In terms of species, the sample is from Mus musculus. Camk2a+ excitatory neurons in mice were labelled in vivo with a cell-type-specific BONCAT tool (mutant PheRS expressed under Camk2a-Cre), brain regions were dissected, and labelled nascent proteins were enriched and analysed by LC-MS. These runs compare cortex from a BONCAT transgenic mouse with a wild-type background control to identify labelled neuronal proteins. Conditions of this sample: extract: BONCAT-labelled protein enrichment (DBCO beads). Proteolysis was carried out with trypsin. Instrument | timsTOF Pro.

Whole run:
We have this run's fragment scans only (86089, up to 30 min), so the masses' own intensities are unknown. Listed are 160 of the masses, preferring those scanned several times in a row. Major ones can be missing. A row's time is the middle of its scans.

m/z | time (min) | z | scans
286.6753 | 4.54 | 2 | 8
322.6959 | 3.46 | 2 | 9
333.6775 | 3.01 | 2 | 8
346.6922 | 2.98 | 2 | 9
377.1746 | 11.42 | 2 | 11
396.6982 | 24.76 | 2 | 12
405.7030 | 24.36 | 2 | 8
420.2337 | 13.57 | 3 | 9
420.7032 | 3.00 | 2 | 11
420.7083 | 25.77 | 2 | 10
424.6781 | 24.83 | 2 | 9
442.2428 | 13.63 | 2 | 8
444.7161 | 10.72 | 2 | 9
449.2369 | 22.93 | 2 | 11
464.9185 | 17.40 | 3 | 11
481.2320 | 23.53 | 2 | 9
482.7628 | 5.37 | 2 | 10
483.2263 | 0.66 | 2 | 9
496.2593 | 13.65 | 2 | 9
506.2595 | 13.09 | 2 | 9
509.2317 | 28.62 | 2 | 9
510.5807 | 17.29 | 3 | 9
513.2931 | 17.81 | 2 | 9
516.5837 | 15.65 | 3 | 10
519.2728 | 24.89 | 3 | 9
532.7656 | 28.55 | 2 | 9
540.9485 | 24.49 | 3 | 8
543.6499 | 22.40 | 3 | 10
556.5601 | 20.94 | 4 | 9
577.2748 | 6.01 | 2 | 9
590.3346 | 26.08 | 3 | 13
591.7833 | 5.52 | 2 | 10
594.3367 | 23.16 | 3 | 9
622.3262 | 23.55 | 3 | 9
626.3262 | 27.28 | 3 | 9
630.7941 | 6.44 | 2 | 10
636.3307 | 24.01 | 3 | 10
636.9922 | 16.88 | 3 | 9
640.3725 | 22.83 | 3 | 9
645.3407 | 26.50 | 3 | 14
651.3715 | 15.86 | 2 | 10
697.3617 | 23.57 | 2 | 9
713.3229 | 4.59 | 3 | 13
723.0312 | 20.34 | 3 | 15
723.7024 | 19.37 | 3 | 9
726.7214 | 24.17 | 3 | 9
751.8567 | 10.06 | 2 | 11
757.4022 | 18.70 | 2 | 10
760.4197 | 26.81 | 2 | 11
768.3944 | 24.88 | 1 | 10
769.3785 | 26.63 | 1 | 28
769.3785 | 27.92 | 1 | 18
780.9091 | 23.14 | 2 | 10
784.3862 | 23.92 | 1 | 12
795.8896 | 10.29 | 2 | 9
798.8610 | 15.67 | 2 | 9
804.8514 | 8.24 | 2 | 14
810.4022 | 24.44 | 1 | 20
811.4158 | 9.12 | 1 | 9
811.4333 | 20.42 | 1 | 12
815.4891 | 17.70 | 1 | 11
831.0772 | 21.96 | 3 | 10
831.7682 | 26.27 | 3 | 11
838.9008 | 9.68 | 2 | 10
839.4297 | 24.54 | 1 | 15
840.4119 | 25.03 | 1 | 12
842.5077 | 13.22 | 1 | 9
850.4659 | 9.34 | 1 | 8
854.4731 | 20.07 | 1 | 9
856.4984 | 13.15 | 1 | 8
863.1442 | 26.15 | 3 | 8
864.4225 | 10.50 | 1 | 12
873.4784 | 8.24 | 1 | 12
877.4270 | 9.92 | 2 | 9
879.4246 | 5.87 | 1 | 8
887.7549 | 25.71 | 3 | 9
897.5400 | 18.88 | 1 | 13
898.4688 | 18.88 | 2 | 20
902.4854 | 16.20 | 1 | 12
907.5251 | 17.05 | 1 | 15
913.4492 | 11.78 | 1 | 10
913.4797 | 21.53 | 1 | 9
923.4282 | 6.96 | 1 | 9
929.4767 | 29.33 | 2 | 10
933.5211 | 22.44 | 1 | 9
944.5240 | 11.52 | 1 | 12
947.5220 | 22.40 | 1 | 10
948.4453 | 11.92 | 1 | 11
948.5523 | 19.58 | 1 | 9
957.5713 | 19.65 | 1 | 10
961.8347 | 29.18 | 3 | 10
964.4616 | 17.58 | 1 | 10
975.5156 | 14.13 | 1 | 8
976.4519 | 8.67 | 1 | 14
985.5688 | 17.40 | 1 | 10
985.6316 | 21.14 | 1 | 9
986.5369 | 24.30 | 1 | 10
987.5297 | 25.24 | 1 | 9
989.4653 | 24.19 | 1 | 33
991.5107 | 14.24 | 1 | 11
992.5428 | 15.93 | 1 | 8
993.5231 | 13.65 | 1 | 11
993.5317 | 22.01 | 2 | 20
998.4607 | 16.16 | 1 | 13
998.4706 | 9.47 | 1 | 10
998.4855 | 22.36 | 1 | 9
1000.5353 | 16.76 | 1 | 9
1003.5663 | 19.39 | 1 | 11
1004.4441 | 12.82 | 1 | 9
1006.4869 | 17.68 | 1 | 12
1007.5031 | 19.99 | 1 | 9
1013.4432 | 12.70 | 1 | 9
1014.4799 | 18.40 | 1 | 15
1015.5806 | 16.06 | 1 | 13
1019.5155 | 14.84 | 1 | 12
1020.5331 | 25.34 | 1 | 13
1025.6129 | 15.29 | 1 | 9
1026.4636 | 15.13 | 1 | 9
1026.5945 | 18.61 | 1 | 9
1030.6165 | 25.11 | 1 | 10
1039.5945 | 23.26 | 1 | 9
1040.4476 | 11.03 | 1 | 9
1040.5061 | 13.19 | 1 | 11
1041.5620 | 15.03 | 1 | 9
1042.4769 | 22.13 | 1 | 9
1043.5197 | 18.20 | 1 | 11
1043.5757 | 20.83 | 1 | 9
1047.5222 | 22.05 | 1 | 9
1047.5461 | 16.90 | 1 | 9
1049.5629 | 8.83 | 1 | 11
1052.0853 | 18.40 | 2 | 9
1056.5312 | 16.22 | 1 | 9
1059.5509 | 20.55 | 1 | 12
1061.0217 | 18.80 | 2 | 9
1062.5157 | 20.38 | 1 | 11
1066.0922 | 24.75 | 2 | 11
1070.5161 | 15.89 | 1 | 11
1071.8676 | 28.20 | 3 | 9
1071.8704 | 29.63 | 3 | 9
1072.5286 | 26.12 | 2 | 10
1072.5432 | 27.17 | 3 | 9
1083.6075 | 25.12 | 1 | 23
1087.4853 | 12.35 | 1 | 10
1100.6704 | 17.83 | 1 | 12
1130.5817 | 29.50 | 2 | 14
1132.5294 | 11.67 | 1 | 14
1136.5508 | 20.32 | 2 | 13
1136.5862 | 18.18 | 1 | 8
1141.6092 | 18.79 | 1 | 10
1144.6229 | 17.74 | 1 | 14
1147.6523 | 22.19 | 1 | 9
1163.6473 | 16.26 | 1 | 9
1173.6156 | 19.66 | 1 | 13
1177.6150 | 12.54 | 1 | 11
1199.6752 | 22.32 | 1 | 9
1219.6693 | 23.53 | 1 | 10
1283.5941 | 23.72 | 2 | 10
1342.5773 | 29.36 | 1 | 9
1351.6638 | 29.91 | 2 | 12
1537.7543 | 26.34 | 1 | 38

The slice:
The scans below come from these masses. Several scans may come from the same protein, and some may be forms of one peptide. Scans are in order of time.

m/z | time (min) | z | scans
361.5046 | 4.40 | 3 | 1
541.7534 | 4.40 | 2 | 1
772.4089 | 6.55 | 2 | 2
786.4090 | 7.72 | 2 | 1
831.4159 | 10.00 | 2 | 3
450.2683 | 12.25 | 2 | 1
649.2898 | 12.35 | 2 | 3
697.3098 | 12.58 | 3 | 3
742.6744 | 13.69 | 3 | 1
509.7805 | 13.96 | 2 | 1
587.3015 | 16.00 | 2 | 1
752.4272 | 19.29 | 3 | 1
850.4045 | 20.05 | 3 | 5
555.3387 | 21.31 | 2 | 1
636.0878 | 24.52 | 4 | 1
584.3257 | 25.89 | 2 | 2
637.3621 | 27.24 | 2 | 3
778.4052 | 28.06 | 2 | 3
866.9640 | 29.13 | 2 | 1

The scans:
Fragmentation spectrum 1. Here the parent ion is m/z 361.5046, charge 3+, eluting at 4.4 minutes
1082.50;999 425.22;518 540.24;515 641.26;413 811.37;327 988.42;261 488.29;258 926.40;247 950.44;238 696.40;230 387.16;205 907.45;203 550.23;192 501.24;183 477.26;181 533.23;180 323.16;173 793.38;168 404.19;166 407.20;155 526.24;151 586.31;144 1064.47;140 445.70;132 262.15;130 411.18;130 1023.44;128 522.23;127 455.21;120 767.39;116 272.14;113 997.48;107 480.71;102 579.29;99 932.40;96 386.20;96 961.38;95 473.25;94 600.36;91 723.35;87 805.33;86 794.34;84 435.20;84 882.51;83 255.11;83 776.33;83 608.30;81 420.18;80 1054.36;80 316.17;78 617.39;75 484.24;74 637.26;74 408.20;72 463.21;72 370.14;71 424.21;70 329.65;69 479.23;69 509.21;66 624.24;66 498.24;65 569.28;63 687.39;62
Top hit: DRDRDYSR, very high, 99%
From: Ubiquitin-associated protein 2-like (Ubap2l, Q80X50)
Peak assignments: [(262.15, "y2 +SR"), (425.22, "y3 +Y"), (540.24, "y4 +D"), (811.37, "y6 +DR"), (484.24, "y7 2+ +R"), (323.16, "y7 3+"), (272.14, "b2 +DR"), (387.16, "b3 +D"), (329.65, "b5 2+ +RD"), (411.18, "b6 2+ +Y"), (407.20, "y3-H2O"), (522.23, "y4-H2O"), (794.34, "y6-NH3"), (950.44, "y7-NH3"), (255.11, "b2-NH3"), (370.14, "b3-NH3"), (526.24, "b4-NH3"), (641.26, "b5-NH3"), (445.70, "b7-H2O 2+"), (1082.50, "prec"), (435.20, "internal RDY"), (550.23, "internal DRDY")]

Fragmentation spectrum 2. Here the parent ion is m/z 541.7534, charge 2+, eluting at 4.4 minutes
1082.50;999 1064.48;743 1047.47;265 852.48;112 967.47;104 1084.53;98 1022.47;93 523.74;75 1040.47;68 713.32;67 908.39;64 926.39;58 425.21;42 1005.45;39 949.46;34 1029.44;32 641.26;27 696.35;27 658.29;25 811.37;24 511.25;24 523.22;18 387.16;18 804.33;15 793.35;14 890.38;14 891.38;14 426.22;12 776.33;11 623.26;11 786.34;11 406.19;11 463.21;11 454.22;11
The same neutral mass as scan 1, in a different charge state and at about the same time. The peaks in common include scan 1's b3, y3 and y6.
Top hit: DRDRDYSR, high, 90%
From: Ubiquitin-associated protein 2-like (Ubap2l, Q80X50)
Peak assignments: [(425.21, "y3 +YSR"), (696.35, "y5 +RD"), (811.37, "y6 +D"), (406.19, "y6 2+"), (967.47, "y7 +R"), (387.16, "b3 +DRD"), (658.29, "b5 +RD"), (908.39, "b7 +YS"), (523.22, "y4-NH3"), (793.35, "y6-H2O"), (949.46, "y7-H2O"), (641.26, "b5-NH3"), (804.33, "b6-NH3"), (890.38, "b7-H2O"), (891.38, "b7-NH3"), (1082.50, "prec")]

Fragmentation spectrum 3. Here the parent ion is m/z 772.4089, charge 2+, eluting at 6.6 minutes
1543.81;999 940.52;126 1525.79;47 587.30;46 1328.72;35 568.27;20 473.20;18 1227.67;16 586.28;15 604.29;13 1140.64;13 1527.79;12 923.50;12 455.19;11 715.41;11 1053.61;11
Top hit: SQTSSIPQKPQTNK, very high, 99%
From: Ubiquitin-associated protein 2-like (Ubap2l, Q80X50)
Peak assignments: [(715.41, "y6"), (940.52, "y8 +PQ"), (1053.61, "y9 +I"), (1140.64, "y10 +S"), (1227.67, "y11 +S"), (1328.72, "y12 +T"), (604.29, "b6"), (923.50, "y8-NH3"), (473.20, "b5-H2O"), (586.28, "b6-H2O"), (1543.81, "prec")]

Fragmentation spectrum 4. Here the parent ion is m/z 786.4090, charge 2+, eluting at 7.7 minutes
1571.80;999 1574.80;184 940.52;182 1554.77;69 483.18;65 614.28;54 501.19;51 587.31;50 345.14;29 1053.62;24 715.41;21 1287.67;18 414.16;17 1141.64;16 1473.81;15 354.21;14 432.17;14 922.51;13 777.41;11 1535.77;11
Top hit: (+27.99)-SQTSSIPQKPQTNK, very low, 35%
From: Ubiquitin-associated protein 2-like (Ubap2l, Q80X50), if the peptide is right
Peak assignments: [(587.31, "y5"), (715.41, "y6 +K"), (940.52, "y8 +PQ"), (345.14, "b3 +(+27.99)-SQT"), (432.17, "b4 +S"), (922.51, "y8-H2O"), (414.16, "b4-H2O"), (501.19, "b5-H2O"), (614.28, "b6-H2O"), (1571.80, "prec"), (354.21, "internal PQK")]

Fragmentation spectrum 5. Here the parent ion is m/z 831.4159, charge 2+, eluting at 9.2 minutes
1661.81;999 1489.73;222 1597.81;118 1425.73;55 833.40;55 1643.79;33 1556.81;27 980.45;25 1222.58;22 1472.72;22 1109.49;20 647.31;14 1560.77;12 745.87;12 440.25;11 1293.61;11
Top hit: TAPVALETENRGEM(+15.99)K, high, 90%
From: Synaptotagmin-like protein 2 (Sytl2, Q99N50)
Peak assignments: [(980.45, "y8"), (1109.49, "y9 +E"), (1222.58, "y10 +L"), (1293.61, "y11 +A"), (647.31, "y11 2+"), (1489.73, "y13 +PV"), (1560.77, "y14 +A"), (440.25, "b5"), (1425.73, "y13-CH4SO"), (1472.72, "y13-NH3"), (1661.81, "prec")]

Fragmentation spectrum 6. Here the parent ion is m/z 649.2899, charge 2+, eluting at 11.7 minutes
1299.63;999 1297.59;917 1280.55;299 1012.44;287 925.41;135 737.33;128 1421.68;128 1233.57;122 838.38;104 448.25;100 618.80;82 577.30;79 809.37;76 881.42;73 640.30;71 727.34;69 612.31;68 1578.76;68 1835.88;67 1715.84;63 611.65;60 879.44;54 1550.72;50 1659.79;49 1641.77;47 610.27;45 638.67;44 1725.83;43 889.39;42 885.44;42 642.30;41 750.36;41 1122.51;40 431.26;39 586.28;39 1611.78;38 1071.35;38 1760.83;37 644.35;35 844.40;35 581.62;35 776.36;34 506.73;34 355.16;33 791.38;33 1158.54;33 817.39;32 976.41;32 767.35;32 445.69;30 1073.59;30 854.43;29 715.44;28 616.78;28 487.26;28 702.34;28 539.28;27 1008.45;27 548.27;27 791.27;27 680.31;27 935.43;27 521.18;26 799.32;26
Top hit: EGVSSTC(+57.02)EPFGK, very high, 99%
From: Synaptosomal-associated protein 47 (Snap47, Q8R570)
Peak assignments: [(448.25, "y4"), (577.30, "y5 +E"), (737.33, "y6 +C(+57.02)"), (838.38, "y7 +T"), (925.41, "y8 +S"), (1012.44, "y9 +S"), (506.73, "y9 2+"), (355.16, "b4-H2O"), (640.30, "prec-H2O 2+")]

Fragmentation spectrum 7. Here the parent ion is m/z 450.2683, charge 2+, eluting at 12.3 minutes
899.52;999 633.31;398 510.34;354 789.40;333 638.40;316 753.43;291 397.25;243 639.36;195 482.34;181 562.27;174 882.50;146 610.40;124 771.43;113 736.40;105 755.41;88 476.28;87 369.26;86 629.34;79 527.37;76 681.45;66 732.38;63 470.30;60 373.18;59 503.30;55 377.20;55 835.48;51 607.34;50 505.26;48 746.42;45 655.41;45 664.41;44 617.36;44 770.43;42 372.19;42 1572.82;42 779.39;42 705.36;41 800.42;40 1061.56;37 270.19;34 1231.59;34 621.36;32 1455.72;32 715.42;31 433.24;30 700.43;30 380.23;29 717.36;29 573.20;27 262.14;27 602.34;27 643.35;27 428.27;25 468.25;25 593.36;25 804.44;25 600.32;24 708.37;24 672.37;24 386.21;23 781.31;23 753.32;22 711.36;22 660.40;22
Top hit: (+27.99)-RLVIQDK, high, 85%
From: Large ribosomal subunit protein uL18 (Rpl5, P47962)
Peak assignments: [(262.14, "y2 +DK"), (602.34, "y5 +VIQ"), (715.42, "y6 +L"), (397.25, "b3 +(+27.99)-RLV"), (510.34, "b4 +I"), (638.40, "b5 +Q"), (753.43, "b6 +D"), (372.19, "y3-H2O"), (373.18, "y3-NH3"), (380.23, "b3-NH3"), (621.36, "b5-NH3"), (736.40, "b6-NH3"), (270.19, "a2"), (369.26, "a3"), (482.34, "a4"), (610.40, "a5")]

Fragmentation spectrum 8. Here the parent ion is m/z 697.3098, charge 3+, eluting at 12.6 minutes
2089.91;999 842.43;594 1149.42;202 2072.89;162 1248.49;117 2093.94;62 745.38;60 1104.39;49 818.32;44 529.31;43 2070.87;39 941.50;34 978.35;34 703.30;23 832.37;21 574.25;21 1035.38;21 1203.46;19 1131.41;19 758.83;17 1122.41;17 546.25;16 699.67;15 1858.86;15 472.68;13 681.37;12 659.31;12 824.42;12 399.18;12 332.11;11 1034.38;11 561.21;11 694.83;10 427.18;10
Top hit: DDMIVEDC(+57.02)GNVPSEPKER, moderate, 75%
Peak assignments: [(529.31, "y4"), (745.38, "y6 +SE"), (842.43, "y7 +P"), (941.50, "y8 +V"), (758.83, "y13 2+"), (574.25, "b5"), (703.30, "b6 +E"), (818.32, "b7 +D"), (978.35, "b8 +C(+57.02)"), (1035.38, "b9 +G"), (1149.42, "b10 +N"), (1248.49, "b11 +V"), (824.42, "y7-H2O"), (1131.41, "b10-H2O"), (2089.91, "prec")]

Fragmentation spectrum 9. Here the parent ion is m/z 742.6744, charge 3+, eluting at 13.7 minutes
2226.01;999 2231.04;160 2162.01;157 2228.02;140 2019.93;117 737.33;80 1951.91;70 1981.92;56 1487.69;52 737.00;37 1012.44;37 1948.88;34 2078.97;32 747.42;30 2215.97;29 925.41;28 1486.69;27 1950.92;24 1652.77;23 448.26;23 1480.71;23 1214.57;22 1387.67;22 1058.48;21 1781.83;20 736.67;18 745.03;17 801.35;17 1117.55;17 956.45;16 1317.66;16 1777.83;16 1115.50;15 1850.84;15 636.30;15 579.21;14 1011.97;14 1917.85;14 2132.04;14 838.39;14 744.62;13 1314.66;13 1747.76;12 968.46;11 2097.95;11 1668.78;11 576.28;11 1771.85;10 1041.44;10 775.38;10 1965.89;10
Relative to scan 6, the neutral mass is about 928.44 Da heavier. Recurring here: that scan's y4, y6, y7, y8 and y9.
Top hit: M(+15.99)PAEENLKEGVSSTC(+57.02)EPFGK, very high, 99%
From: Synaptosomal-associated protein 47 (Snap47, Q8R570)
Peak assignments: [(448.26, "y4"), (737.33, "y6 +C(+57.02)E"), (838.39, "y7 +T"), (925.41, "y8 +S"), (1012.44, "y9 +S"), (1781.83, "y16"), (1981.92, "y18 +AE"), (2078.97, "y19 +P"), (801.35, "b7"), (1058.48, "b9 +KE"), (1115.50, "b10 +G"), (1214.57, "b11 +V"), (736.67, "prec-H2O 3+"), (737.00, "prec-NH3 3+"), (2226.01, "prec")]

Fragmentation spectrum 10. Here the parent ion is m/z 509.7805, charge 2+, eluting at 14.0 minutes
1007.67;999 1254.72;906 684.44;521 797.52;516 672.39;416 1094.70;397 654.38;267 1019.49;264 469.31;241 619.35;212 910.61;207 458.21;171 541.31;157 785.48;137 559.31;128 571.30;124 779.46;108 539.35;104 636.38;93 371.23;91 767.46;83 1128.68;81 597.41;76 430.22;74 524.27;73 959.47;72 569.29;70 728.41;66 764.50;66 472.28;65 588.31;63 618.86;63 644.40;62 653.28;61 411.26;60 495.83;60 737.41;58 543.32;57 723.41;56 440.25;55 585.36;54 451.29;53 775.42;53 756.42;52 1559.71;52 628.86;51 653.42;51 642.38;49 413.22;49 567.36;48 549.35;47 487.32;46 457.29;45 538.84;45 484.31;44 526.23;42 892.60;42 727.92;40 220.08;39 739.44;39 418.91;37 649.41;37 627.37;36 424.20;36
Top hit: unassigned
Seems to contain ions of: IKELTSIC(+57.02)SPIISKPKPK [z=4] - b3 371.23, y4 469.31, b5 585.36, y5 597.41, b6 672.39, y6 684.44, b7 785.48, y7 797.52, y8 910.61, y9 1007.67, y10 1094.70, y11 1254.72

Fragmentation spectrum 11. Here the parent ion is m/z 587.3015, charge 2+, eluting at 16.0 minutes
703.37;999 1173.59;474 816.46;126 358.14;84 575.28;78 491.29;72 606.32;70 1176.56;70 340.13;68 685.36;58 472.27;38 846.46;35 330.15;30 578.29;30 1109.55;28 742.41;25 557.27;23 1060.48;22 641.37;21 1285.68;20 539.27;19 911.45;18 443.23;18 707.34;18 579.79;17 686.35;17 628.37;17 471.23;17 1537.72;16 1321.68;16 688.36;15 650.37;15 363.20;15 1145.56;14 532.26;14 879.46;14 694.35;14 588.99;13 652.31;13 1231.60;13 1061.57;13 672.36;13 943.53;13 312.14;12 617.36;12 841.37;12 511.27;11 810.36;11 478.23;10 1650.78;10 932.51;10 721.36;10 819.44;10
Top hit: C(+39.99)TILPDTSRK, low, 40%
From: Synaptotagmin-like protein 2 (Sytl2, Q99N50), if the peptide is right
Peak assignments: [(491.29, "y4"), (606.32, "y5 +D"), (703.37, "y6 +P"), (816.46, "y7 +L"), (358.14, "b3 +C(+39.99)TI"), (471.23, "b4 +L"), (685.36, "y6-H2O"), (686.35, "y6-NH3"), (340.13, "b3-H2O"), (330.15, "a3"), (443.23, "a4"), (578.29, "prec-H2O 2+"), (1173.59, "prec"), (557.27, "internal PDTSR")]

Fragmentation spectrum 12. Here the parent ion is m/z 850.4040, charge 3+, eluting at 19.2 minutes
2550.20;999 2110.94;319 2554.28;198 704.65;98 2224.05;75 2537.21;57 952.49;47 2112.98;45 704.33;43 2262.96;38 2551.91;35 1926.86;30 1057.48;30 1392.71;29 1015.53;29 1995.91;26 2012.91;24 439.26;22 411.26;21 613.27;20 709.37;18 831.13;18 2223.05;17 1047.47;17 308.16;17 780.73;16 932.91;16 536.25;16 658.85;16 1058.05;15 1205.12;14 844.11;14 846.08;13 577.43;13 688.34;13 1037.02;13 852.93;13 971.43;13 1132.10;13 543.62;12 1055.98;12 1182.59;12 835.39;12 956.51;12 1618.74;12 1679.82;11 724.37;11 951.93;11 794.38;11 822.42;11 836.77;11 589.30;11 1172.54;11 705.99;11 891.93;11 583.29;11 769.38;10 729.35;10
Top hit: (-17.03)-QTILPSC(+57.02)SYEDKEKPNC(+57.02)LDLR, high, 90%
From: GDNF family receptor alpha-2 (Gfra2, O08842)
Peak assignments: [(1015.53, "y8"), (1926.86, "y15"), (2110.94, "y17 +PS"), (1055.98, "y17 2+"), (2224.05, "y18 +L"), (439.26, "b4"), (1047.47, "y17-NH3 2+"), (308.16, "b3-H2O"), (411.26, "a4")]

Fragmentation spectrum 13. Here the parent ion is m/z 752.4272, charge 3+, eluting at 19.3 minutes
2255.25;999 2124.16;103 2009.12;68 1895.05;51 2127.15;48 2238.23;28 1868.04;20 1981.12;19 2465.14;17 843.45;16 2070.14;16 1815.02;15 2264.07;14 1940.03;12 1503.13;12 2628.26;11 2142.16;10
Top hit: KGPASPTRPAAPRPTEAPLLDL, high, 90%
From: Isoform 6 of Dynamin-1 (Dnm1, P39053-6)
Peak assignments: [(1815.02, "y17"), (2070.14, "y20 +PAS"), (2127.15, "y21 +G"), (843.45, "b17 2+"), (2009.12, "b20 +PLL"), (2124.16, "b21 +D"), (1981.12, "a20"), (2255.25, "prec")]

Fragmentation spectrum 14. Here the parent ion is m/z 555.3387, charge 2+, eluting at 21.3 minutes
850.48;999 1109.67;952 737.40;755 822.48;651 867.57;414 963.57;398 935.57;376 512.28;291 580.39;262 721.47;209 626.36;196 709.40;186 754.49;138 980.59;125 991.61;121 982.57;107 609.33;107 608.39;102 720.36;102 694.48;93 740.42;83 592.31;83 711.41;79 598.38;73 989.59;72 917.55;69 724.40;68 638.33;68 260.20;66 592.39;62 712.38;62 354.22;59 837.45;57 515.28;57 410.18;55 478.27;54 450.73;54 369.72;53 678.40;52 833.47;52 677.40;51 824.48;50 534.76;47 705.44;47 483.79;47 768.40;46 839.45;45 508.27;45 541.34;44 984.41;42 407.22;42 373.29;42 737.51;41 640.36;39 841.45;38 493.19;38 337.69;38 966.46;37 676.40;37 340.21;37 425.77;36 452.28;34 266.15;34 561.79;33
Top hit: (+27.99)-VDIRPQLLK, high, 85%
From: Heterochromatin protein 1-binding protein 3 (Hp1bp3, Q3TEA8)
Peak assignments: [(260.20, "y2 +LK"), (373.29, "y3 +L"), (598.38, "y5 +PQ"), (754.49, "y6 +R"), (867.57, "y7 +I"), (512.28, "b4"), (609.33, "b5 +P"), (737.40, "b6 +Q"), (850.48, "b7 +L"), (963.57, "b8 +L"), (425.77, "y7-NH3 2+"), (592.31, "b5-NH3"), (720.36, "b6-NH3"), (709.40, "a6"), (935.57, "a8"), (1109.67, "prec"), (452.28, "internal PQLL")]

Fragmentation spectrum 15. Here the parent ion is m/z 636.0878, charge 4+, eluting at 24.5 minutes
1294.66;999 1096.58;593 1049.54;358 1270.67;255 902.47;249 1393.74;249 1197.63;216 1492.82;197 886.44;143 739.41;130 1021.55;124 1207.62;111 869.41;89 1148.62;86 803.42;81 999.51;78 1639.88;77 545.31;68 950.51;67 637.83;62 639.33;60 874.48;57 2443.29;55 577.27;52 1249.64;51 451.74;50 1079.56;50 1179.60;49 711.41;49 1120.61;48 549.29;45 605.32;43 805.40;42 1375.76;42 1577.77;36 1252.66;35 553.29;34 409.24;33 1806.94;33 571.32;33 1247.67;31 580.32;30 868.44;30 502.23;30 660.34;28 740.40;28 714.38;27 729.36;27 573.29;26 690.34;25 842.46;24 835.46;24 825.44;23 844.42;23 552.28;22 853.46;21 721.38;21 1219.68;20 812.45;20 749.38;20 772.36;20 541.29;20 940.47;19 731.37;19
Top hit: VSDRLPAYFVVPTPLPEDDVRR, very high, 99%
From: Myotubularin-related protein 12 (Mtmr12, Q80TA6)
Peak assignments: [(545.31, "y4"), (660.34, "y5 +D"), (886.44, "y7 +PE"), (999.51, "y8 +L"), (1096.58, "y9 +P"), (1197.63, "y10 +T"), (1294.66, "y11 +P"), (1393.74, "y12 +V"), (1492.82, "y13 +V"), (1639.88, "y14 +F"), (1120.61, "y19 2+"), (571.32, "b5"), (739.41, "b7 +PA"), (902.47, "b8 +Y"), (451.74, "b8 2+"), (1049.54, "b9 +F"), (1148.62, "b10 +V"), (1247.67, "b11 +V"), (772.36, "y6-NH3"), (868.44, "y7-H2O"), (869.41, "y7-NH3"), (1079.56, "y9-NH3"), (1179.60, "y10-H2O"), (639.33, "y11-NH3 2+"), (1375.76, "y12-H2O"), (714.38, "b13-H2O 2+"), (711.41, "a7"), (874.48, "a8"), (1219.68, "a11"), (409.24, "internal PTPL")]

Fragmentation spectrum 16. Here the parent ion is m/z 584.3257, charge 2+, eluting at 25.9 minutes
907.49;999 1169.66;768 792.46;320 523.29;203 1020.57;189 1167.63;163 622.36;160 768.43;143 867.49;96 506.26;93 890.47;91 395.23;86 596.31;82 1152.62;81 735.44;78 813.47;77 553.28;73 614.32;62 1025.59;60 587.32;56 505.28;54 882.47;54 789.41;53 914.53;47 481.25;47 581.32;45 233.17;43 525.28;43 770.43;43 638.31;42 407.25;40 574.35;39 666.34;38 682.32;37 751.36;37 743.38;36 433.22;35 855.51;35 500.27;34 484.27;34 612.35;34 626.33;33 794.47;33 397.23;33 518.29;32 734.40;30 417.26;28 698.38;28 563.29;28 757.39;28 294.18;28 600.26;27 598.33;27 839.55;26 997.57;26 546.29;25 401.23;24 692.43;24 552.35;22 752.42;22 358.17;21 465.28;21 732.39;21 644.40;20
Top hit: FLDGLVQTFK, very high, 99%
From: Tyrosine-protein phosphatase non-receptor type 3 (Ptpn3, A2ALK8)
Peak assignments: [(294.18, "y2 +FK"), (395.23, "y3 +T"), (523.29, "y4 +Q"), (622.36, "y5 +V"), (735.44, "y6 +L"), (792.46, "y7 +G"), (907.49, "y8 +D"), (1020.57, "y9 +L"), (546.29, "b5"), (505.28, "y4-H2O"), (506.26, "y4-NH3"), (890.47, "y8-NH3"), (233.17, "a2")]

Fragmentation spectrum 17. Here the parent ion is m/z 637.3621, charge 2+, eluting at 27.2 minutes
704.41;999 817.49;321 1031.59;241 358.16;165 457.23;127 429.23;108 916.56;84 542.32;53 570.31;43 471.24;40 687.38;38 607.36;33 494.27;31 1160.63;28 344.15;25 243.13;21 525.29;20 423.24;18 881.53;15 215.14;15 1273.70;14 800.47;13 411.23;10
Top hit: LEDVLPLAFTR, very high, 99%
From: Heterochromatin protein 1-binding protein 3 (Hp1bp3, Q3TEA8)
Peak assignments: [(423.24, "y3 +FTR"), (494.27, "y4 +A"), (607.36, "y5 +L"), (704.41, "y6 +P"), (817.49, "y7 +L"), (916.56, "y8 +V"), (1031.59, "y9 +D"), (1160.63, "y10 +E"), (243.13, "b2 +LE"), (358.16, "b3 +D"), (457.23, "b4 +V"), (570.31, "b5 +L"), (687.38, "y6-NH3"), (800.47, "y7-NH3"), (215.14, "a2"), (429.23, "a4"), (542.32, "a5"), (344.15, "internal EDV")]

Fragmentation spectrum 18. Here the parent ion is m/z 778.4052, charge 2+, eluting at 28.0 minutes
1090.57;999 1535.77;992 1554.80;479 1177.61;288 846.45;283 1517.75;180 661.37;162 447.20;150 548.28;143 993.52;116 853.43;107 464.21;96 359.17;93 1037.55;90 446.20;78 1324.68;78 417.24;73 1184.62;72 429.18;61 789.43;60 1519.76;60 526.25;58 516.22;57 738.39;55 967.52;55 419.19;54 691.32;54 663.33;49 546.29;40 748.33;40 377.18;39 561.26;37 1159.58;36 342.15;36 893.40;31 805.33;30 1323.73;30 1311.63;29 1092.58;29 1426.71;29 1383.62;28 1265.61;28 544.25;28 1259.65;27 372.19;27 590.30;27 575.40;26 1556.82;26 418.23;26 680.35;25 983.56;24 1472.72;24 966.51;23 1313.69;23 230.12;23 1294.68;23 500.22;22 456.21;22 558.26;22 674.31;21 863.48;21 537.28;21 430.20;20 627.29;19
Top hit: GSVQFALDYVESLK, high, 90%
From: Synaptotagmin-like protein 2 (Sytl2, Q99N50)
Peak assignments: [(738.39, "y6"), (853.43, "y7 +D"), (966.51, "y8 +L"), (1037.55, "y9 +A"), (1184.62, "y10 +F"), (372.19, "b4"), (590.30, "b6 +FA"), (1294.68, "y11-H2O")]
Likely interfering peptide: QTFSPFGQIMEIR [z=2] - b2 230.12, b3 377.18, y3 417.24, b4 464.21, y4 548.28, b5 561.26, y5 661.37, y6 789.43, y7 846.45, y8 993.52, y9 1090.57, y10 1177.61

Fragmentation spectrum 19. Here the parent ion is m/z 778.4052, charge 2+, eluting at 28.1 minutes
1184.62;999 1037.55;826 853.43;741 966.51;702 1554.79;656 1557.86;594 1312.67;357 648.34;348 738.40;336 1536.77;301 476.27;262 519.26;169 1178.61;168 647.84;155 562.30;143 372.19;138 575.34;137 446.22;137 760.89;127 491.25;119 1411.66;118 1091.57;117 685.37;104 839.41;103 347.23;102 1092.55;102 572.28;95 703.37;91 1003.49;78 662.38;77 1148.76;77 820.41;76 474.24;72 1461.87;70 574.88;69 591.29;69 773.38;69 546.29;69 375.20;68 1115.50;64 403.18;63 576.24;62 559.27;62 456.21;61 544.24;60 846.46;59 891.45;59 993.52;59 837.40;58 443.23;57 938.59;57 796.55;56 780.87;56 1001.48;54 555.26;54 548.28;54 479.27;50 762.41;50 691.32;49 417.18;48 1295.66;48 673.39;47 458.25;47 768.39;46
Same precursor as scan 18 and at about the same time. Shared peaks include scan 18's b4, y6, y7, y8, y9 and y10.
Top hit: GSVQFALDYVESLK, very high, 99%
From: Synaptotagmin-like protein 2 (Sytl2, Q99N50)
Peak assignments: [(347.23, "y3 +SLK"), (476.27, "y4 +E"), (575.34, "y5 +V"), (738.40, "y6 +Y"), (853.43, "y7 +D"), (966.51, "y8 +L"), (1037.55, "y9 +A"), (1184.62, "y10 +F"), (1312.67, "y11 +Q"), (372.19, "b4"), (519.26, "b5 +F"), (703.37, "b7 +AL"), (1295.66, "y11-NH3"), (647.84, "y11-H2O 2+"), (648.34, "y11-NH3 2+"), (572.28, "b6-H2O"), (685.37, "b7-H2O"), (491.25, "internal LDYV")]

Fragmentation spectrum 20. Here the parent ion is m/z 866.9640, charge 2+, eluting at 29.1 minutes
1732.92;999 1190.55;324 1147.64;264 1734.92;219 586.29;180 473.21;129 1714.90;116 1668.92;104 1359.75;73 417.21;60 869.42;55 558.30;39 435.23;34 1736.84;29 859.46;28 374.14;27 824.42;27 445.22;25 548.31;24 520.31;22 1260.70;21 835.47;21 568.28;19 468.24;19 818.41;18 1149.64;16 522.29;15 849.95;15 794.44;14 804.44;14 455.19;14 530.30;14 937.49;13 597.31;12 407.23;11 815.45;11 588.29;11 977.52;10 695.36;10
Top hit: M(+15.99)PEVIPILEVQFSSK, very high, 99%
From: Synaptosomal-associated protein 47 (Snap47, Q8R570)
Peak assignments: [(468.24, "y4"), (695.36, "y6 +VQ"), (824.42, "y7 +E"), (937.49, "y8 +L"), (1147.64, "y10 +PI"), (1260.70, "y11 +I"), (374.14, "b3 +M(+15.99)PE"), (473.21, "b4 +V"), (586.29, "b5 +I"), (455.19, "b4-H2O"), (522.29, "b5-CH4SO"), (568.28, "b5-H2O"), (558.30, "a5"), (1732.92, "prec")]

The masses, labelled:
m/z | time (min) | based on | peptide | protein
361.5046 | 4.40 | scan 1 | DRDRDYSR | Ubap2l
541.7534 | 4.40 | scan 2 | DRDRDYSR | Ubap2l
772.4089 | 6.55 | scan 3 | SQTSSIPQKPQTNK | Ubap2l
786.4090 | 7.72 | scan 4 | (+27.99)-SQTSSIPQKPQTNK (only a guess) | Ubap2l, if the peptide is right
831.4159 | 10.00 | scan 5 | TAPVALETENRGEM(+15.99)K | Sytl2
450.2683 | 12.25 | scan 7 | (+27.99)-RLVIQDK | Rpl5
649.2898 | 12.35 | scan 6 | EGVSSTC(+57.02)EPFGK | Snap47
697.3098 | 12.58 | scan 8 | DDMIVEDC(+57.02)GNVPSEPKER (uncertain) | -
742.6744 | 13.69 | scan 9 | M(+15.99)PAEENLKEGVSSTC(+57.02)EPFGK | Snap47
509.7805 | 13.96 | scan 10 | no label | -
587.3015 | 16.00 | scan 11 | C(+39.99)TILPDTSRK (only a guess) | Sytl2, if the peptide is right
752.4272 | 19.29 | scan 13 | KGPASPTRPAAPRPTEAPLLDL | Dnm1
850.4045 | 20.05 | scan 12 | (-17.03)-QTILPSC(+57.02)SYEDKEKPNC(+57.02)LDLR | Gfra2
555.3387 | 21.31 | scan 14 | (+27.99)-VDIRPQLLK | Hp1bp3
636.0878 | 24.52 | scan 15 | VSDRLPAYFVVPTPLPEDDVRR | Mtmr12
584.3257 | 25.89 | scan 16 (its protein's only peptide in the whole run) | FLDGLVQTFK | Ptpn3 (rests on one peptide)
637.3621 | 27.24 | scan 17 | LEDVLPLAFTR | Hp1bp3
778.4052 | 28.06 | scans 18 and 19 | GSVQFALDYVESLK | Sytl2
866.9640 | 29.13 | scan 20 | M(+15.99)PEVIPILEVQFSSK | Snap47

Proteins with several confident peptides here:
- Scans 1, 2 and 3: 2 peptides of Ubiquitin-associated protein 2-like (Ubap2l, Q80X50). These scans cover residues 125-132 and 1083-1096 of its 1107 residues. Scan 4 may belong here too.
- Scans 5, 18 and 19: 2 peptides of Synaptotagmin-like protein 2 (Sytl2, Q99N50). These scans cover residues 646-659 and 775-789 of its 950 residues. Scan 11 may belong here too.
- Scans 6, 9 and 20: 3 peptides of Synaptosomal-associated protein 47 (Snap47, Q8R570). These scans cover residues 186-205 and 286-300 of its 413 residues.
- Scans 14 and 17: 2 peptides of Heterochromatin protein 1-binding protein 3 (Hp1bp3, Q3TEA8). These scans cover residues 259-269 and 294-302 of its 554 residues.